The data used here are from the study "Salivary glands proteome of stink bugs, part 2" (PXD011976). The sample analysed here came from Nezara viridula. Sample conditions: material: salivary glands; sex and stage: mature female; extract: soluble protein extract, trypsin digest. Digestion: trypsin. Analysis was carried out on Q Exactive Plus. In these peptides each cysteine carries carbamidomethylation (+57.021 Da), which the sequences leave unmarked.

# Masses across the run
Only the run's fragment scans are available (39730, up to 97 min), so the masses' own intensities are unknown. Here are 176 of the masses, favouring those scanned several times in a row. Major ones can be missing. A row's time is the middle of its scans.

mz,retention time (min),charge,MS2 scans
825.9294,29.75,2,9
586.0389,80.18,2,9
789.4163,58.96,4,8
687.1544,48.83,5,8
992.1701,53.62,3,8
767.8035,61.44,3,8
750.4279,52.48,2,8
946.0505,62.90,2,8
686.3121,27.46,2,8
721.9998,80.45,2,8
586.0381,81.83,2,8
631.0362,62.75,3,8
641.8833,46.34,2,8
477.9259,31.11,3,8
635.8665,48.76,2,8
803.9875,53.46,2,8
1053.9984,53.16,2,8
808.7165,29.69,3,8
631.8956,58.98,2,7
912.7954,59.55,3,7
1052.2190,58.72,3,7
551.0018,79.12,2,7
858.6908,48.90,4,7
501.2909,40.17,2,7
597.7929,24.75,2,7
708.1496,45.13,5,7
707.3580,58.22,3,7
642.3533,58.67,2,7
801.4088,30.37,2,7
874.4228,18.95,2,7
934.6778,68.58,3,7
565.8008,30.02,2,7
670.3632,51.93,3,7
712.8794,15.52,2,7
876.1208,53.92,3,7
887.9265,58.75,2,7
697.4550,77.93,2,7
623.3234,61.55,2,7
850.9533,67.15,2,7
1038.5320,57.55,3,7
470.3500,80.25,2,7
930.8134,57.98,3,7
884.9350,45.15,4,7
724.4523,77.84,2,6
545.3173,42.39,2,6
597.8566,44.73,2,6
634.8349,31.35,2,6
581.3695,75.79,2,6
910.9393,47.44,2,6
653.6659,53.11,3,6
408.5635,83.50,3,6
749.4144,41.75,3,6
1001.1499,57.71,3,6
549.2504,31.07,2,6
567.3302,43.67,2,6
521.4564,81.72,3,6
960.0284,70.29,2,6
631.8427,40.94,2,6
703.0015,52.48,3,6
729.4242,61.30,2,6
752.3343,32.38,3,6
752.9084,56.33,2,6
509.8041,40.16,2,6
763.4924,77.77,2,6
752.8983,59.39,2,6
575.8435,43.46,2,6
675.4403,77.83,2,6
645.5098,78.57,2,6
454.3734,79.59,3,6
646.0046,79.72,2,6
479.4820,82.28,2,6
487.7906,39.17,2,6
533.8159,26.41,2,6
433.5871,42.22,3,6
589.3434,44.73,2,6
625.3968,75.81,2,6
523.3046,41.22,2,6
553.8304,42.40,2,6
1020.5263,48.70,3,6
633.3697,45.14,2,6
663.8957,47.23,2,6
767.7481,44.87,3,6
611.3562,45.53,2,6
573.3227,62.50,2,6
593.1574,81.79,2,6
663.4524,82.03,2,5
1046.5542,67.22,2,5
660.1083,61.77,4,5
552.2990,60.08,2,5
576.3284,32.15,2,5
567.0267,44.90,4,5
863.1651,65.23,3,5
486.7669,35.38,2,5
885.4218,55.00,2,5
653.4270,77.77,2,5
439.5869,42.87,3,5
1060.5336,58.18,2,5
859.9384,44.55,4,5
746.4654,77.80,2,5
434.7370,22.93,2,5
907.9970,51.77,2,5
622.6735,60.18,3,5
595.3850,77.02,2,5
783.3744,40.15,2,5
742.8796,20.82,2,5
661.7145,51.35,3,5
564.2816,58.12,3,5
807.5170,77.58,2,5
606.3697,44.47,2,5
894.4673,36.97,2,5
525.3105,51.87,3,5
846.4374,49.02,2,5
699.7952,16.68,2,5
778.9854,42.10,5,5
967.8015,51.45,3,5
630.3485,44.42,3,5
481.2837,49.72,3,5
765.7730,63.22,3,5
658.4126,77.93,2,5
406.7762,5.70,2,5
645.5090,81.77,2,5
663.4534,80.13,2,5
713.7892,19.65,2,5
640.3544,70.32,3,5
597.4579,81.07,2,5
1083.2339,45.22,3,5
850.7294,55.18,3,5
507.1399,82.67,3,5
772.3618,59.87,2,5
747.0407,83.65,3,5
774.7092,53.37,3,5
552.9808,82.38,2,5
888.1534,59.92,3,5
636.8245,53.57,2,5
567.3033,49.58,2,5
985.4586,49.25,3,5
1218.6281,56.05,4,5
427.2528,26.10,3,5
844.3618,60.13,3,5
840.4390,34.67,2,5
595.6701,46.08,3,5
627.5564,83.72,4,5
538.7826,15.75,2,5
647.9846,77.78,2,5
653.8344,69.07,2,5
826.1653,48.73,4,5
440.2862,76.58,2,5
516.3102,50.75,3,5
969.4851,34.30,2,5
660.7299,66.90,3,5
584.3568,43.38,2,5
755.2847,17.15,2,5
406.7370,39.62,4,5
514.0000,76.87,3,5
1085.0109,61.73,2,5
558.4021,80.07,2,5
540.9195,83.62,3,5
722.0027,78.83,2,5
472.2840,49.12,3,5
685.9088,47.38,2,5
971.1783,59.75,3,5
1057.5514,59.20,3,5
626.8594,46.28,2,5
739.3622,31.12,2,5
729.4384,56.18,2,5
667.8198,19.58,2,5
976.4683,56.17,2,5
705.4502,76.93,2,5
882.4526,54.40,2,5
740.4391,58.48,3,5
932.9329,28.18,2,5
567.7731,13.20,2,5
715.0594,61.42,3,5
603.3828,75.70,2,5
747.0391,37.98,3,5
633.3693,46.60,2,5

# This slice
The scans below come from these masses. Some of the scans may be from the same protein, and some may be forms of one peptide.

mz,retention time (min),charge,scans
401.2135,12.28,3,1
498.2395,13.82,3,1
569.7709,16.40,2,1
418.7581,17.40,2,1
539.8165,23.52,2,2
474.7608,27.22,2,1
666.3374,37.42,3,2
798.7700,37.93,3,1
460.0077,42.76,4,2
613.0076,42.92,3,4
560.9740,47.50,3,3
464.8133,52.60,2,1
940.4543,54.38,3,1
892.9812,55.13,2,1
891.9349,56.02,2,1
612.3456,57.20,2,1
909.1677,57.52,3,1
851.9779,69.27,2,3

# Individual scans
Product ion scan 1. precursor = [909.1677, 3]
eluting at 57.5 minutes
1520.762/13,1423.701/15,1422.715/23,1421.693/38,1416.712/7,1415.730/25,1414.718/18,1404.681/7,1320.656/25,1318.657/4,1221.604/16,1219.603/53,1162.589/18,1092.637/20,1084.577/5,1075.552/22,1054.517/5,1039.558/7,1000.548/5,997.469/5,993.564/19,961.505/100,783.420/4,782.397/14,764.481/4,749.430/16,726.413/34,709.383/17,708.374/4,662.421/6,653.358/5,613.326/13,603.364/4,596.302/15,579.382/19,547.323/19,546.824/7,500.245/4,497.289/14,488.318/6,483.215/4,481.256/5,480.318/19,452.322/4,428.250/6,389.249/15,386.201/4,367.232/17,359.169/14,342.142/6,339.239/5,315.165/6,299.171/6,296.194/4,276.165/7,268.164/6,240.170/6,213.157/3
First choice: VAQSNLIPGIVLVTTGSNPDNFVITR (very high, 99%)
Protein: Spermatogenesis-associated protein 20-like TRX domain-containing protein (NEZAVI_LOCUS7759, A0A9P0HA18)
Matched peaks: y8 961.505, y11 1219.603, y13 1421.693, b7 726.413, y12 1320.656, y9 1075.552, b11 1092.637, internal PGIVLV 579.382, b10 993.564, internal PGIVL 480.318, y10 1162.589, b7-NH3 709.383, internal PGIV 367.232, y6 749.430, y3 389.249, b6-NH3 596.302, y14 1520.762, b6 613.326, y13-NH3 1404.681, y2 276.165, internal IPG 268.164, internal SNL 315.165, internal SNLI 428.250, y4 488.318, b3 299.171, y19²⁺ 1000.548, y8²⁺ 481.256, b5-NH3 483.215, b4 386.201, b5 500.245, internal IV 213.157
Further peaks fit a co-eluting peptide: NPFPPQYAGISEQHQPAELIPSFSTIEYTITR/4 at m/z 908.71, with b3 359.169, y5 653.358, y6 782.397, y12 1414.718

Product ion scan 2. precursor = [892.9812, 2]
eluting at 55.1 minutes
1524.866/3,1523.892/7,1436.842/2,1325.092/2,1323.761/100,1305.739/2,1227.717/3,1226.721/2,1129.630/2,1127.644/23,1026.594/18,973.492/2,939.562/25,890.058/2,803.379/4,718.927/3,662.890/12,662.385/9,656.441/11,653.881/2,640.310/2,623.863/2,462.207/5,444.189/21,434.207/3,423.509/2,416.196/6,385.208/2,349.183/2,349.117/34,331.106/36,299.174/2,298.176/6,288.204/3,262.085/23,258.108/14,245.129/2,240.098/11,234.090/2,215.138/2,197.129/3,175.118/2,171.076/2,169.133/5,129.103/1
First choice: TCSLPVTSPADLAALLR (very high, 99%)
Protein: Spermatogenesis-associated protein 20-like TRX domain-containing protein (NEZAVI_LOCUS7759, A0A9P0HA18)
Matched peaks: y13 1323.761, b3-H2O 331.106, b3 349.117, y9 939.562, y11 1127.644, b2 262.085, b4-H2O 444.189, y10 1026.594, y13²⁺ isotope 662.890, y6 656.441, y13²⁺ 662.385, y15 1523.892, internal SLP 298.176, internal PV-CO 169.133, b4 462.207, a4 434.207, internal PV 197.129, y2 288.204, y14²⁺ 718.927, y12 isotope 1227.717, y12 1226.721, internal PVTS 385.208, y14 1436.842, y13-H2O 1305.739, y13-NH3²⁺ 653.881, b6-H2O 640.310, a2 234.090, y1 175.118

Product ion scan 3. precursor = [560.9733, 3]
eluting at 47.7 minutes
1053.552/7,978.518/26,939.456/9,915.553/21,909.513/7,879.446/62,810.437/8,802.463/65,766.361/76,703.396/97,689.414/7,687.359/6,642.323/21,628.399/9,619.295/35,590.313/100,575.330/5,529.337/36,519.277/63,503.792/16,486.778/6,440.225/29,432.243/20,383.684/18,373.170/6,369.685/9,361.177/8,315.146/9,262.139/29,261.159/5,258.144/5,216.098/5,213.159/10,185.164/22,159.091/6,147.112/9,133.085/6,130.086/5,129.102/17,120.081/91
First choice: GHQGPAAFLVLASGLDK (very high, 99%)
Protein: Cytosol aminopeptidase domain-containing protein (NEZAVI_LOCUS5220, A0A9P0H4J2)
Matched peaks: y6 590.313, y7 703.396, imm. F 120.081, b8 766.361, y8 802.463, y5 519.277, b9 879.446, b7 619.295, b9²⁺ 440.225, y2 262.139, b10 978.518, internal LV-CO 185.164, y9 915.553, y4 432.243, b8²⁺ 383.684, y1-H2O 129.102, internal LV 213.159, y1 147.112, internal SGLD 373.170, internal FL 261.159, internal ASG 216.098, y1-NH3 130.086, internal SGL 258.144

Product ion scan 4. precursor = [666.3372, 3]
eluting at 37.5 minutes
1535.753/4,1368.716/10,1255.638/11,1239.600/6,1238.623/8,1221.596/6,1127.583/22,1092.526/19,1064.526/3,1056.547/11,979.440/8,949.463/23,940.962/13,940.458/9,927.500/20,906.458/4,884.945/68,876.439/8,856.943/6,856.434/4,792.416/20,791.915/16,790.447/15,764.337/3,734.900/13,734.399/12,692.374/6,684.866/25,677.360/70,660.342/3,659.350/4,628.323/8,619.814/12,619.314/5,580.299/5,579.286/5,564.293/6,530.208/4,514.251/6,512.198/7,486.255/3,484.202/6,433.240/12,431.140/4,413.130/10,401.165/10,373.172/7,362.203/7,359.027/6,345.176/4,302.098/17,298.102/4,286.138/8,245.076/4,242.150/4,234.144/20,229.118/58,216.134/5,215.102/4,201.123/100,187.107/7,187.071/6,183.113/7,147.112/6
First choice: VEGEDVLQAEHLPFAQSK (very high, 99%)
Protein: Cytosol aminopeptidase domain-containing protein (NEZAVI_LOCUS5220, A0A9P0H4J2)
Matched peaks: a2 201.123, y6 677.360, y16²⁺ 884.945, b2 229.118, y12²⁺ 684.866, y17²⁺ 949.463, y10 1127.583, y8 927.500, y14²⁺ isotope 792.416, y2 234.144, internal GED 302.098, y14²⁺ 791.915, y7 790.447, y17-H2O²⁺ isotope 940.962, y13²⁺ isotope 734.900, y4 433.240, y11-NH3²⁺ 619.814, y13²⁺ 734.399, y9 1056.547, y11 1255.638, y12 1368.716, internal GEDV 401.165, y17-H2O²⁺ 940.458, y11²⁺ 628.323, y16-NH3²⁺ 876.439, b3 286.138, y11-NH3 1238.623, internal DV-CO 187.107, y3 362.203, b5-H2O 512.198, internal EG 187.071, y1 147.112, y10²⁺ 564.293, y2-H2O 216.134, y11-H2O²⁺ 619.314, y15²⁺ 856.434, internal LQ 242.150, y3-NH3 345.176, internal EGED 431.140, y6-H2O 659.350, internal DV 215.102, internal ED 245.076, b5 530.208

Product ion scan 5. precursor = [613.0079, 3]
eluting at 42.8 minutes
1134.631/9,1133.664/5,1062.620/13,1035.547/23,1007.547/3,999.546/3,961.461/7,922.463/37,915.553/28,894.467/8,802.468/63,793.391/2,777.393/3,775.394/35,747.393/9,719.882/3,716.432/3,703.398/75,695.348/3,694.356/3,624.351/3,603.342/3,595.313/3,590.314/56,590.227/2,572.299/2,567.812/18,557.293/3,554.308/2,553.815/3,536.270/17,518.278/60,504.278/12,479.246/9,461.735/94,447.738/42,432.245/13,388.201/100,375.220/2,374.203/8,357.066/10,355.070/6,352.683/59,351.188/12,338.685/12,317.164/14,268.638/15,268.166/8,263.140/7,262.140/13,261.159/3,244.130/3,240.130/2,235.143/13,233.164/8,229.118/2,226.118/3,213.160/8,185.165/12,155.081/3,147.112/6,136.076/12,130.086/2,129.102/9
Relative to scan 3, this peptide measures about 156.10 Da heavier. The peaks in common include that scan's y1, y2, y4, y6, y7, y8 and y9. Moved by the same mass, divided by the ion's charge: that scan's b7 to 775.394 (b8 here), b8 to 922.463 (b9 here), b8²⁺ to 461.735 (b9²⁺ here), b9 to 1035.547 (b10 here), b9²⁺ to 518.278 (b10²⁺ here).
First choice: RGHQGPAAFLVLASGLDK (very high, 99%)
Protein: Cytosol aminopeptidase domain-containing protein (NEZAVI_LOCUS5220, A0A9P0H4J2)
Matched peaks: b8²⁺ 388.201, b9²⁺ 461.735, y7 703.398, y8 802.468, b10²⁺ 518.278, b7²⁺ 352.683, y6 590.314, b9 922.463, b8 775.394, y9 915.553, b10 1035.547, b11²⁺ 567.812, b5 536.270, b5²⁺ 268.638, b6²⁺ 317.164, y10 1062.620, y4 432.245, y2 262.140, b3 351.188, internal LV-CO 185.165, b4 479.246, y1-H2O 129.102, internal FL-CO 233.164, internal LV 213.160, a9 894.467, y1 147.112, y11 1133.664, internal GPA 226.118, internal FL 261.159, b12²⁺ 624.351, a10 1007.547, y2-H2O 244.130, internal GP 155.081, y3 375.220, y6-H2O 572.299, b4²⁺ 240.130, y1-NH3 130.086, internal LD 229.118

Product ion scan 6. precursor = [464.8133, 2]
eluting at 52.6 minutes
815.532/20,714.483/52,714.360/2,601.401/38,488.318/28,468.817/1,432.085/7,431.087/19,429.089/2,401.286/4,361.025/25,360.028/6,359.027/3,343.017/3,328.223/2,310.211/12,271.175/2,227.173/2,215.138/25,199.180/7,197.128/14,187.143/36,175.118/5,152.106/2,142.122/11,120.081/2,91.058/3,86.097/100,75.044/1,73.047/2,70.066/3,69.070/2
First choice: ITLLSLLR (very high, 99%)
Protein: MoaB/Mog domain-containing protein (NEZAVI_LOCUS11008, A0A9P0MTL4)
Matched peaks: imm. L/I 86.097, y6 714.483, y5 601.401, a2 187.143, y4 488.318, b2 215.138, y7 815.532, b2-H2O 197.128, b3-H2O 310.211, internal LL-CO 199.180, y1 175.118, y3 401.286, y2-NH3 271.175, internal LL 227.173, b3 328.223

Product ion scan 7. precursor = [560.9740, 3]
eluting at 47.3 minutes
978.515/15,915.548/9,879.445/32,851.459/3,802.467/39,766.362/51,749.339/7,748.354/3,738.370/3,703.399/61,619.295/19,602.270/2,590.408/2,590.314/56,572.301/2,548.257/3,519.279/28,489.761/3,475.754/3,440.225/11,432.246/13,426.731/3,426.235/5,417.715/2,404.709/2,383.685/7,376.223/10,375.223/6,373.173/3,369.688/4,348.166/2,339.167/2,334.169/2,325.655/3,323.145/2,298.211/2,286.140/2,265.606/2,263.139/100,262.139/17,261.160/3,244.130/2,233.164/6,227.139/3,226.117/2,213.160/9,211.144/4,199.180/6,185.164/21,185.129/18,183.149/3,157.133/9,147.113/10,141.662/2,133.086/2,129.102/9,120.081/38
Same precursor as scan 3 and at about the same time. The peaks in common include scan 3's y1, y2, y4, y5, y6, y7, y8 and y9.
First choice: GHQGPAAFLVLASGLDK (very high, 99%)
Protein: Cytosol aminopeptidase domain-containing protein (NEZAVI_LOCUS5220, A0A9P0H4J2)
Matched peaks: y7 703.399, y6 590.314, b8 766.362, y8 802.467, imm. F 120.081, b9 879.445, y5 519.279, internal LV-CO 185.164, b7 619.295, internal LA 185.129, y2 262.139, b10 978.515, y4 432.246, b9²⁺ 440.225, y1 147.113, y9 915.548, internal LV 213.160, internal LA-CO 157.133, y1-H2O 129.102, b8²⁺ 383.685, b8-NH3 749.339, y3 375.223, internal FL-CO 233.164, internal SGLD 373.173, internal FL 261.160, b6 548.257, a8 738.370, b10²⁺ 489.761, b8-H2O 748.354, y6-H2O 572.301, b3 323.145, b7-NH3 602.270, internal GPA 226.117, internal GLD 286.140, y2-H2O 244.130

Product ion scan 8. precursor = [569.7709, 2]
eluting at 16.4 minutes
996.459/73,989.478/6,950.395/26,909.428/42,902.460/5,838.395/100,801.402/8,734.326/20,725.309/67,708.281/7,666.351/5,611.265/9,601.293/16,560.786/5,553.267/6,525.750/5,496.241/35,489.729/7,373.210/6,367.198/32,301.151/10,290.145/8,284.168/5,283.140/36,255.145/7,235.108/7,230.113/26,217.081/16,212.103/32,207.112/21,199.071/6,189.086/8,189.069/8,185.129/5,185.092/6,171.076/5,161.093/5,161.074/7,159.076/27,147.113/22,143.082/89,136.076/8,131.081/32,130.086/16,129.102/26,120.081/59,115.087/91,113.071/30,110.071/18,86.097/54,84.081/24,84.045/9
First choice: AASALNDEGYK (very high, 99%)
Protein: Spermatogenesis-associated protein 20-like TRX domain-containing protein (NEZAVI_LOCUS7759, A0A9P0HA18)
Matched peaks: y7 838.395, a2 115.087, b2 143.082, y9 996.459, y6 725.309, imm. L/I 86.097, y8 909.428, b4-H2O 283.140, y4 496.241, b3-H2O 212.103, y3 367.198, internal AS-CO 131.081, internal AS 159.076, b3 230.113, y1-H2O 129.102, imm. K-NH3 84.081, y1 147.113, y1-NH3 130.086, b4 301.151, imm. E-H2O 84.045, y5 611.265, imm. Y 136.076, y6-NH3 708.281, y9-H2O²⁺ 489.729, internal AL 185.129

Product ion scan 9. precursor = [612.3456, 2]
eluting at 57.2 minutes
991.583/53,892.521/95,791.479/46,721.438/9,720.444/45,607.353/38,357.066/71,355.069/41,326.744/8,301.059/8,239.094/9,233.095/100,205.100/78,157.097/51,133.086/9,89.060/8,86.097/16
First choice: TMVTALTALFR (very high, 99%)
Protein: SCD domain-containing protein (NEZAVI_LOCUS3950, A0A9P0EB44)
Matched peaks: b2 233.095, y8 892.521, a2 205.100, y9 991.583, y7 791.479, y6 720.444, y5 607.353, imm. L/I 86.097

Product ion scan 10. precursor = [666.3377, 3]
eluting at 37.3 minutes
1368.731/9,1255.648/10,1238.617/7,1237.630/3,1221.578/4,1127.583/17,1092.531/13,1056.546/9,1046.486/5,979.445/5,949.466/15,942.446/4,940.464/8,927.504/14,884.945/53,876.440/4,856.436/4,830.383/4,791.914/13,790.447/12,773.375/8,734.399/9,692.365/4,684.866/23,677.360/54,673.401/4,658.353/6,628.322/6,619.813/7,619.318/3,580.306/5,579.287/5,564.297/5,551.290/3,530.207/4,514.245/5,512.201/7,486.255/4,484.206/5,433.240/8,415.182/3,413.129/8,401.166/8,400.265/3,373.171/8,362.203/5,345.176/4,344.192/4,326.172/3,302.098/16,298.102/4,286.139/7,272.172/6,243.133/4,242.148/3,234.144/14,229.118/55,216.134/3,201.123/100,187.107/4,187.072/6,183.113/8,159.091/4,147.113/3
Same precursor as scan 4 and at about the same time. Recurring here: that scan's y11²⁺, y12, y12²⁺, y13²⁺, y14²⁺, y15²⁺, y16²⁺ and y17²⁺.
First choice: VEGEDVLQAEHLPFAQSK (very high, 99%)
Protein: Cytosol aminopeptidase domain-containing protein (NEZAVI_LOCUS5220, A0A9P0H4J2)
Matched peaks: a2 201.123, b2 229.118, y6 677.360, y16²⁺ 884.945, y12²⁺ 684.866, y10 1127.583, internal GED 302.098, y17²⁺ 949.466, y8 927.504, y2 234.144, y14²⁺ 791.914, y7 790.447, y11 1255.648, y9 1056.546, y13²⁺ 734.399, y12 1368.731, y17-H2O²⁺ 940.464, y4 433.240, internal GEDV 401.166, y11-NH3²⁺ 619.813, b5-H2O 512.201, b3 286.139, y11-NH3 1238.617, internal EG 187.072, y11²⁺ 628.322, y3 362.203, y10²⁺ 564.297, y5 580.306, y15²⁺ 856.436, b5 530.207, y16-NH3²⁺ 876.440, y3-H2O 344.192, y3-NH3 345.176, y1 147.113, y11-H2O 1237.630, y2-H2O 216.134, b4 415.182, y11-H2O²⁺ 619.318, internal LQ 242.148
Further peaks fit a co-eluting peptide: DLIEVAHPQPLDATDSWDEEKPR/4 at m/z 666.07, with y2 272.172, y3 400.265, y5 658.353, y6 773.375, y8 1046.486

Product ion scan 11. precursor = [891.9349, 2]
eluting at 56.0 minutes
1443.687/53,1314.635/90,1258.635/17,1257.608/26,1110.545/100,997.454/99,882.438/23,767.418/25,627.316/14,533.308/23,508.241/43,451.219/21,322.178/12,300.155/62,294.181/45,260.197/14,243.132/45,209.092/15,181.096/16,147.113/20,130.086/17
First choice: EPIEGFLDDYACLIK (very high, 99%)
Protein: Spermatogenesis-associated protein 20-like TRX domain-containing protein (NEZAVI_LOCUS7759, A0A9P0HA18)
Matched peaks: y9 1110.545, y8 997.454, y11 1314.635, internal IEG 300.155, y12 1443.687, internal IE 243.132, b5-H2O 508.241, y10 1257.608, y6 767.418, y7 882.438, y4 533.308, b4-H2O 451.219, y1 147.113, y1-NH3 130.086, b2-H2O 209.092, y2 260.197, b3-H2O 322.178

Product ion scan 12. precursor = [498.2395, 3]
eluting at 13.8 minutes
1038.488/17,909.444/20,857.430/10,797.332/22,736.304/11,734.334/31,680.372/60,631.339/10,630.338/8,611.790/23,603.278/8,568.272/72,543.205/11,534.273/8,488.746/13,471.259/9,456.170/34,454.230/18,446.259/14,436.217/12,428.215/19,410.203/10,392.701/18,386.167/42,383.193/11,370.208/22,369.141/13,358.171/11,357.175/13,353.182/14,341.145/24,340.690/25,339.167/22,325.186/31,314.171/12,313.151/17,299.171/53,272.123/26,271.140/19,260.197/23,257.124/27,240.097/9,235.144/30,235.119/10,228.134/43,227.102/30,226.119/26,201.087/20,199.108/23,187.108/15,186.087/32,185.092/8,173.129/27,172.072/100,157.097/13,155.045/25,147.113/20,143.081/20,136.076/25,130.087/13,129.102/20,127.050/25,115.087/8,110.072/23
First choice: GNVSPENDPHGELK (very high, 99%)
Protein: Spermatogenesis-associated protein 20-like TRX domain-containing protein (NEZAVI_LOCUS7759, A0A9P0HA18)
Matched peaks: b2 172.072, y10²⁺ 568.272, y6 680.372, internal PEND 456.170, b2-NH3 155.045, y6²⁺ 340.690, b4-NH3 341.145, y2 260.197, imm. H 110.072, y11²⁺ 611.790, y8 909.444, y1-H2O 129.102, y1 147.113, b3 271.140, y9 1038.488, y4 446.259, y1-NH3 130.087, b4 358.171, y11-NH3²⁺ 603.278

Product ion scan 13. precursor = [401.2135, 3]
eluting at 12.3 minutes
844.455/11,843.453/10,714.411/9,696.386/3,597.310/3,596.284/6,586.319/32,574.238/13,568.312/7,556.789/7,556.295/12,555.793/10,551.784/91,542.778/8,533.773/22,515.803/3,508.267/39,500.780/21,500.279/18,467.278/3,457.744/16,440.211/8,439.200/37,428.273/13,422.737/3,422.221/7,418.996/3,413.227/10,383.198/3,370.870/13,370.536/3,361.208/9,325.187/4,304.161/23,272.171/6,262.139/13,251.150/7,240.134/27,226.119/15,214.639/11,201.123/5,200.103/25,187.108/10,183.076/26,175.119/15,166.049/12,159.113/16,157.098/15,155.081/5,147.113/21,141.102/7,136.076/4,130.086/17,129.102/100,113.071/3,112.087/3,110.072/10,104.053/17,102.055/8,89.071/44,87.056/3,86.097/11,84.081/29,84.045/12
First choice: VSTSNVADRPR (very high, 99%)
Protein: MoaB/Mog domain-containing protein (NEZAVI_LOCUS11008, A0A9P0MTL4)
Matched peaks: y10²⁺ 551.784, y9²⁺ 508.267, y8²⁺ 457.744, a2 159.113, y1 175.119, y3 428.273, y3²⁺ 214.639, b2 187.108, y10-H2O²⁺ 542.778, y2 272.171, imm. N 87.056, y5-NH3 597.310, y6-NH3 696.386, imm. R-NH3 112.087

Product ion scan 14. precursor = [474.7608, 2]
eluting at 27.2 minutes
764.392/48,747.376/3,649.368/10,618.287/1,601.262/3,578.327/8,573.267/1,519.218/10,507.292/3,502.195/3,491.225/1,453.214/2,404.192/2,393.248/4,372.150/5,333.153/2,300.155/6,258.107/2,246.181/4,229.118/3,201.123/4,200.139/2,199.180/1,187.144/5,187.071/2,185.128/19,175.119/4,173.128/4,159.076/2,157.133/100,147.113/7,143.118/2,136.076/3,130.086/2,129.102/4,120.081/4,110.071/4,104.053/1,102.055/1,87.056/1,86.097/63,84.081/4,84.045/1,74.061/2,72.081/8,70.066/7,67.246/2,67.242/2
First choice: AIDAANFVK (very high, 99%)
Protein: Spermatogenesis-associated protein 20-like TRX domain-containing protein (NEZAVI_LOCUS7759, A0A9P0HA18)
Matched peaks: a2 157.133, imm. L/I 86.097, y7 764.392, b2 185.128, y6 649.368, y5 578.327, imm. V 72.081, y1 147.113, b3 300.155, internal DAAN 372.150, imm. F 120.081, y1-H2O 129.102, y2 246.181, y3 393.248, imm. K-NH3 84.081, internal ID-CO 201.123, y4 507.292, internal ID 229.118, internal DAA 258.107, y1-NH3 130.086, internal DA-CO 159.076, internal DA 187.071, internal AANF 404.192, internal ANF 333.153, imm. N 87.056

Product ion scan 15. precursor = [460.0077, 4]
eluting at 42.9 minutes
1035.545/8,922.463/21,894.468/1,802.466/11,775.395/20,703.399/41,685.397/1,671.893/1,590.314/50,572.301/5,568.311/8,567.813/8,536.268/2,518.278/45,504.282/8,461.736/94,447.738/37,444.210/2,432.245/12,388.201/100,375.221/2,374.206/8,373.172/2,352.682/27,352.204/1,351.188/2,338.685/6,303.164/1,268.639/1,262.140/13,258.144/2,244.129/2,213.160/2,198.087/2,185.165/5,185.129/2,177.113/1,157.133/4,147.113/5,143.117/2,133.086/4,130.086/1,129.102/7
Same neutral mass as scan 5, at another charge and at about the same time. Recurring here: scan 5's b11²⁺, y1, y2, y3, y4, y6, y7 and y8.
First choice: RGHQGPAAFLVLASGLDK (very high, 99%)
Protein: Cytosol aminopeptidase domain-containing protein (NEZAVI_LOCUS5220, A0A9P0H4J2)
Matched peaks: b8²⁺ 388.201, b9²⁺ 461.736, y6 590.314, b10²⁺ 518.278, y7 703.399, b7²⁺ 352.682, b9 922.463, b8 775.395, y2 262.140, y4 432.245, y8 802.466, b10 1035.545, b11²⁺ isotope 568.311, b11²⁺ 567.813, y1-H2O 129.102, internal LV-CO 185.165, y6-H2O 572.301, y1 147.113, internal LA-CO 157.133, b5 536.268, y3 375.221, internal SGLD 373.172, internal LA 185.129, b3 351.188, internal LV 213.160, y2-H2O 244.129, internal SGL 258.144, a9 894.468, b5²⁺ 268.639, y7²⁺ 352.204, y1-NH3 130.086

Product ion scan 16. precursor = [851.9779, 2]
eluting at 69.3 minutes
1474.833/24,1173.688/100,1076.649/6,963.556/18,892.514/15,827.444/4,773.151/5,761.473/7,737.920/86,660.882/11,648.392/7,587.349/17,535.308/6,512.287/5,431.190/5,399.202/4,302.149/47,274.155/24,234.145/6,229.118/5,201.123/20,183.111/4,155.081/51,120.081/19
First choice: EVPGFPLAMLLTSISK (very high, 99%)
Protein: MoaB/Mog domain-containing protein (NEZAVI_LOCUS11008, A0A9P0MTL4)
Matched peaks: y11 1173.688, y14²⁺ 737.920, internal PG 155.081, internal PGF 302.149, y14 1474.833, a2 201.123, imm. F 120.081, y9 963.556, y11²⁺ 587.349, y8 892.514, y12²⁺ 660.882, y6 648.392, y7 761.473, y5 535.308, y2 234.145, internal PGFPL 512.287, b2 229.118, internal PGFP 399.202

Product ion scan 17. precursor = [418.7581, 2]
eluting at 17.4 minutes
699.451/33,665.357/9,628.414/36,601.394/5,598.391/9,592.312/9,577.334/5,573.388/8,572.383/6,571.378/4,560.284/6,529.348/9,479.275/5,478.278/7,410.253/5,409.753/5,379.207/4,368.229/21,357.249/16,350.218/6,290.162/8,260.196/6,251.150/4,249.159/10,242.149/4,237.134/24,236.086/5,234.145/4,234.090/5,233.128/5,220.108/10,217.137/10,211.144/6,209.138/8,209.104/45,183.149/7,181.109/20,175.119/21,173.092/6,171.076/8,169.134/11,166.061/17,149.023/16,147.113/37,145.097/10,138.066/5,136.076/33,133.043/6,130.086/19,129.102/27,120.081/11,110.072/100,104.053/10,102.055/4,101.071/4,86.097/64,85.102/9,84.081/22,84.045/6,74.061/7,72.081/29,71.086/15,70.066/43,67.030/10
First choice: HAVQLLR (very high, 99%)
Protein: MoaB/Mog domain-containing protein (NEZAVI_LOCUS11008, A0A9P0MTL4)
Matched peaks: imm. H 110.072, imm. L/I 86.097, b2 209.104, y5 628.414, y6 699.451, imm. V 72.081, y1 175.119, a2 181.109, y4 529.348, b3-H2O 290.162, imm. Q-NH3 84.045, p-H2O²⁺ 409.753, imm. Q 101.071

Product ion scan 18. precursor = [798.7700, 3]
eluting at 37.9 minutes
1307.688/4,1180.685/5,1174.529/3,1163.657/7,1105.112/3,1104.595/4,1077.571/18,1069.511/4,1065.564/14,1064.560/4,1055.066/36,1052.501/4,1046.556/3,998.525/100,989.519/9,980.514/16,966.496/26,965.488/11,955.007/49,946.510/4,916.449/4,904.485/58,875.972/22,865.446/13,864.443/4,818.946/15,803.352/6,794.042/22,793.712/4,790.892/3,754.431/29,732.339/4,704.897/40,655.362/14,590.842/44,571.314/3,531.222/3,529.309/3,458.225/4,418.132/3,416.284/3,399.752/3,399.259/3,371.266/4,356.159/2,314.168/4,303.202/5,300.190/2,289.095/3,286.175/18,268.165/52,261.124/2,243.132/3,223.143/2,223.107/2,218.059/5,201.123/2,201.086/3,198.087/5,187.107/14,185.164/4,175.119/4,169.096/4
First choice: VSVLSTGNEVVEPGVELRPGSIR (very high, 99%)
Protein: MoaB/Mog domain-containing protein (NEZAVI_LOCUS11008, A0A9P0MTL4)
Matched peaks: y19²⁺ 998.525, y17²⁺ 904.485, b3-H2O 268.165, y18²⁺ 955.007, y11²⁺ 590.842, y13²⁺ 704.897, y20²⁺ 1055.066, y14²⁺ 754.431, y16²⁺ 875.972, b3 286.175, y15²⁺ 818.946, b2 187.107, y12²⁺ 655.362, y19-H2O²⁺ 989.519, y11-NH3 1163.657, y11 1180.685, a4 371.266, y21²⁺ 1104.595, b2-H2O 169.096, y1 175.119, b4 399.259, y20-NH3²⁺ 1046.556, y7²⁺ 399.752, internal EL 243.132, y5 529.309, internal LS 201.123, internal SVL 300.190

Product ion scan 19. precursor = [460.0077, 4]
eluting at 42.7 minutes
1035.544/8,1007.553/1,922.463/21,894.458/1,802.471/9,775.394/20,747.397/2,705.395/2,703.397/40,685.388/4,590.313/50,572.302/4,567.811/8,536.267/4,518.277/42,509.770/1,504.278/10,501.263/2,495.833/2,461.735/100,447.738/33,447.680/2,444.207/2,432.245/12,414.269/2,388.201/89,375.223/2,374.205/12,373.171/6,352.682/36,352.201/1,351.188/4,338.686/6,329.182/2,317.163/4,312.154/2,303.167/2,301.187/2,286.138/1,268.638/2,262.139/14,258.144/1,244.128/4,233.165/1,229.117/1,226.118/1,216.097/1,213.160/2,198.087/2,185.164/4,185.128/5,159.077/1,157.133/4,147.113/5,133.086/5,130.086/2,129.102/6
Same precursor as scan 15 and at about the same time. The peaks in common include that scan's y1, y2, y3, y4, y6, y7, y7²⁺ and y8.
First choice: RGHQGPAAFLVLASGLDK (very high, 99%)
Protein: Cytosol aminopeptidase domain-containing protein (NEZAVI_LOCUS5220, A0A9P0H4J2)
Matched peaks: b9²⁺ 461.735, b8²⁺ 388.201, y6 590.313, b10²⁺ 518.277, y7 703.397, b7²⁺ 352.682, b9 922.463, b8 775.394, y2 262.139, y4 432.245, y8 802.471, b11²⁺ 567.811, b10 1035.544, y1-H2O 129.102, internal SGLD 373.171, y1 147.113, internal LA 185.128, internal LV-CO 185.164, b5 536.267, internal LA-CO 157.133, y6-H2O 572.302, b3 351.188, y2-H2O 244.128, y7-H2O 685.388, b6²⁺ 317.163, b5²⁺ 268.638, internal ASG-H2O 198.087, y3 375.223, y5-H2O 501.263, internal LASG 329.182, y1-NH3 130.086, a8 747.397, internal LV 213.160, internal GPA 226.118, y7²⁺ 352.201, a10 1007.553, internal GLD 286.138, internal AS 159.077, internal ASG 216.097, internal SGL 258.144, internal LD 229.117

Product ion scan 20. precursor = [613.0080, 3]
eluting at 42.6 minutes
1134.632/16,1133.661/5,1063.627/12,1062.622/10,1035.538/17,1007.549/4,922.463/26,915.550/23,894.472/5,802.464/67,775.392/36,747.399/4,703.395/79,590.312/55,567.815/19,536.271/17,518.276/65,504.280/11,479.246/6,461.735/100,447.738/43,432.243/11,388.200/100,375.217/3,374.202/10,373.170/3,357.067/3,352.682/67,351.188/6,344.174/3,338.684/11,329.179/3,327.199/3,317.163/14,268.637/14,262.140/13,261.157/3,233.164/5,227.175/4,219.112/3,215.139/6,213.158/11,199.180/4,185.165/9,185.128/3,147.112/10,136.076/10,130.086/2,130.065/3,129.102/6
Same precursor as scan 5 and at about the same time. Recurring here: that scan's y2, y4, y6, y7, y8, y9, y10 and y11.
First choice: RGHQGPAAFLVLASGLDK (very high, 99%)
Protein: Cytosol aminopeptidase domain-containing protein (NEZAVI_LOCUS5220, A0A9P0H4J2)
Matched peaks: b8²⁺ 388.200, b9²⁺ 461.735, y7 703.395, y8 802.464, b7²⁺ 352.682, b10²⁺ 518.276, y6 590.312, b8 775.392, b9 922.463, y9 915.550, b11²⁺ 567.815, b5 536.271, b10 1035.538, b6²⁺ 317.163, b5²⁺ 268.637, y2 262.140, y10 isotope 1063.627, y4 432.243, internal LV 213.158, y1 147.112, y10 1062.622, internal LV-CO 185.165, b4 479.246, b3 351.188, y1-H2O 129.102, y11 1133.661, internal FL-CO 233.164, a9 894.472, a8 747.399, a10 1007.549, internal SGLD 373.170, internal LA 185.128, internal AF 219.112, internal LASG 329.179, internal FL 261.157, y1-NH3 130.086

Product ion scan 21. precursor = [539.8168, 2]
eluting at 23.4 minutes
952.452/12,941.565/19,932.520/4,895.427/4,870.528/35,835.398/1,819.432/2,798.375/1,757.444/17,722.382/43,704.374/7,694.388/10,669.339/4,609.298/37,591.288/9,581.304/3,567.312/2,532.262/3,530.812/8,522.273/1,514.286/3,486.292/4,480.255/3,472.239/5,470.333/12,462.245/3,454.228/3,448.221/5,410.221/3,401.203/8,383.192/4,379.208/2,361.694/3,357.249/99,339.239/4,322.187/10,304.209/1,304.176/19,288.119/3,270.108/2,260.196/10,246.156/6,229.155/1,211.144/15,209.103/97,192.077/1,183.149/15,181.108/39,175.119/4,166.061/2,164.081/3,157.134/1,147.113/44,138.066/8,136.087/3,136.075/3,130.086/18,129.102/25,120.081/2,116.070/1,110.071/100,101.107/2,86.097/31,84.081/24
First choice: HALGTEIPLK (very high, 99%)
Protein: Cytosol aminopeptidase domain-containing protein (NEZAVI_LOCUS5220, A0A9P0H4J2)
Matched peaks: imm. H 110.071, y3 357.249, b2 209.103, y1 147.113, b7 722.382, a2 181.108, b6 609.298, y8 870.528, imm. L/I 86.097, y1-H2O 129.102, imm. K-NH3 84.081, y9 941.565, b3-H2O 304.176, y1-NH3 130.086, y7 757.444, internal IP-CO 183.149, internal IP 211.144, y4 470.333, a7 694.388, y2 260.196, b3 322.187, b6-H2O 591.288, internal LGTE 401.203, p-H2O²⁺ 530.812, b7-H2O 704.374, y3-H2O 339.239, b9 932.520, b5 480.255, a6 581.304, internal GTE 288.119, b7²⁺ 361.694, b5-H2O 462.245, b8²⁺ 410.221, b4 379.208, imm. K 101.107, b8 819.432, internal GTE-H2O 270.108
Further peaks fit a co-eluting peptide: KGPEFFEAR/2 at m/z 540.78, with y1 175.119, y2 246.156, y5 669.339, y6 798.375, b7 835.398, y7 895.427, y8 952.452

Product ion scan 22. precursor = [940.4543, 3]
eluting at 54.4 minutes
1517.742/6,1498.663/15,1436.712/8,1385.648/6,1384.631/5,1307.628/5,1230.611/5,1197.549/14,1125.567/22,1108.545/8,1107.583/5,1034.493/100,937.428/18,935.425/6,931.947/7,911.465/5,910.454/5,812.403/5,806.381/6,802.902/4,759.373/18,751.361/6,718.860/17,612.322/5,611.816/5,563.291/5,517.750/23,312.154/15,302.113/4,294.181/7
First choice: SPYLLQHATNPVDWYPWGEEAFAK (high, 90%)
Protein: Spermatogenesis-associated protein 20-like TRX domain-containing protein (NEZAVI_LOCUS7759, A0A9P0HA18)
Matched peaks: y9 1034.493, y9²⁺ 517.750, b10 1125.567, b13²⁺ 718.860, internal PVD 312.154, y12 1498.663, y10 1197.549, b10-NH3 1108.545, b13 1436.712, y7 751.361, b11²⁺ isotope 612.322, b11²⁺ 611.816, b10²⁺ 563.291, b14-H2O²⁺ 802.902, internal DW 302.113

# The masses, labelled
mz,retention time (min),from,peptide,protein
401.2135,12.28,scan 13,VSTSNVADRPR,MoaB/Mog domain-containing protein (A0A9P0MTL4)
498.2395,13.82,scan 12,GNVSPENDPHGELK,Spermatogenesis-associated protein 20-like TRX domain-containing protein (A0A9P0HA18)
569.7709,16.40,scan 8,AASALNDEGYK,Spermatogenesis-associated protein 20-like TRX domain-containing protein (A0A9P0HA18)
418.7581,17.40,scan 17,HAVQLLR,MoaB/Mog domain-containing protein (A0A9P0MTL4)
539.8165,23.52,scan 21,HALGTEIPLK,Cytosol aminopeptidase domain-containing protein (A0A9P0H4J2)
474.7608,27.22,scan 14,AIDAANFVK,Spermatogenesis-associated protein 20-like TRX domain-containing protein (A0A9P0HA18)
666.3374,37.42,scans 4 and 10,VEGEDVLQAEHLPFAQSK,Cytosol aminopeptidase domain-containing protein (A0A9P0H4J2)
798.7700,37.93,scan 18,VSVLSTGNEVVEPGVELRPGSIR,MoaB/Mog domain-containing protein (A0A9P0MTL4)
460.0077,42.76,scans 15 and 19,RGHQGPAAFLVLASGLDK,Cytosol aminopeptidase domain-containing protein (A0A9P0H4J2)
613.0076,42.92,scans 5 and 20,RGHQGPAAFLVLASGLDK,Cytosol aminopeptidase domain-containing protein (A0A9P0H4J2)
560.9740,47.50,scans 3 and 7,GHQGPAAFLVLASGLDK,Cytosol aminopeptidase domain-containing protein (A0A9P0H4J2)
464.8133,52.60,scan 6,ITLLSLLR,MoaB/Mog domain-containing protein (A0A9P0MTL4)
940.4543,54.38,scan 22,SPYLLQHATNPVDWYPWGEEAFAK,Spermatogenesis-associated protein 20-like TRX domain-containing protein (A0A9P0HA18)
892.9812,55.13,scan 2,TCSLPVTSPADLAALLR,Spermatogenesis-associated protein 20-like TRX domain-containing protein (A0A9P0HA18)
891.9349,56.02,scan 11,EPIEGFLDDYACLIK,Spermatogenesis-associated protein 20-like TRX domain-containing protein (A0A9P0HA18)
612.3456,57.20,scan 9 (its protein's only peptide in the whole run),TMVTALTALFR,SCD domain-containing protein (A0A9P0EB44) (rests on one peptide)
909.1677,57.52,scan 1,VAQSNLIPGIVLVTTGSNPDNFVITR,Spermatogenesis-associated protein 20-like TRX domain-containing protein (A0A9P0HA18)
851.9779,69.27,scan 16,EVPGFPLAMLLTSISK,MoaB/Mog domain-containing protein (A0A9P0MTL4)

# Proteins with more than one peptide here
- Scans 1, 2, 8, 11, 12, 14 and 22: 7 peptides of Spermatogenesis-associated protein 20-like TRX domain-containing protein (NEZAVI_LOCUS7759, A0A9P0HA18). These scans cover residues 84-107, 457-470, 537-547, 550-558, 584-598, 736-761 and 784-800 of its 801 residues.
- Scans 3, 4, 5, 7, 10, 15, 19, 20 and 21: 4 peptides of Cytosol aminopeptidase domain-containing protein (NEZAVI_LOCUS5220, A0A9P0H4J2). These scans cover residues 372-417 of its 455 residues.
- Scans 6, 13, 16, 17 and 18: 5 peptides of MoaB/Mog domain-containing protein (NEZAVI_LOCUS11008, A0A9P0MTL4). These scans cover residues 93-108, 150-156, 171-181, 367-389 and 394-401 of its 603 residues.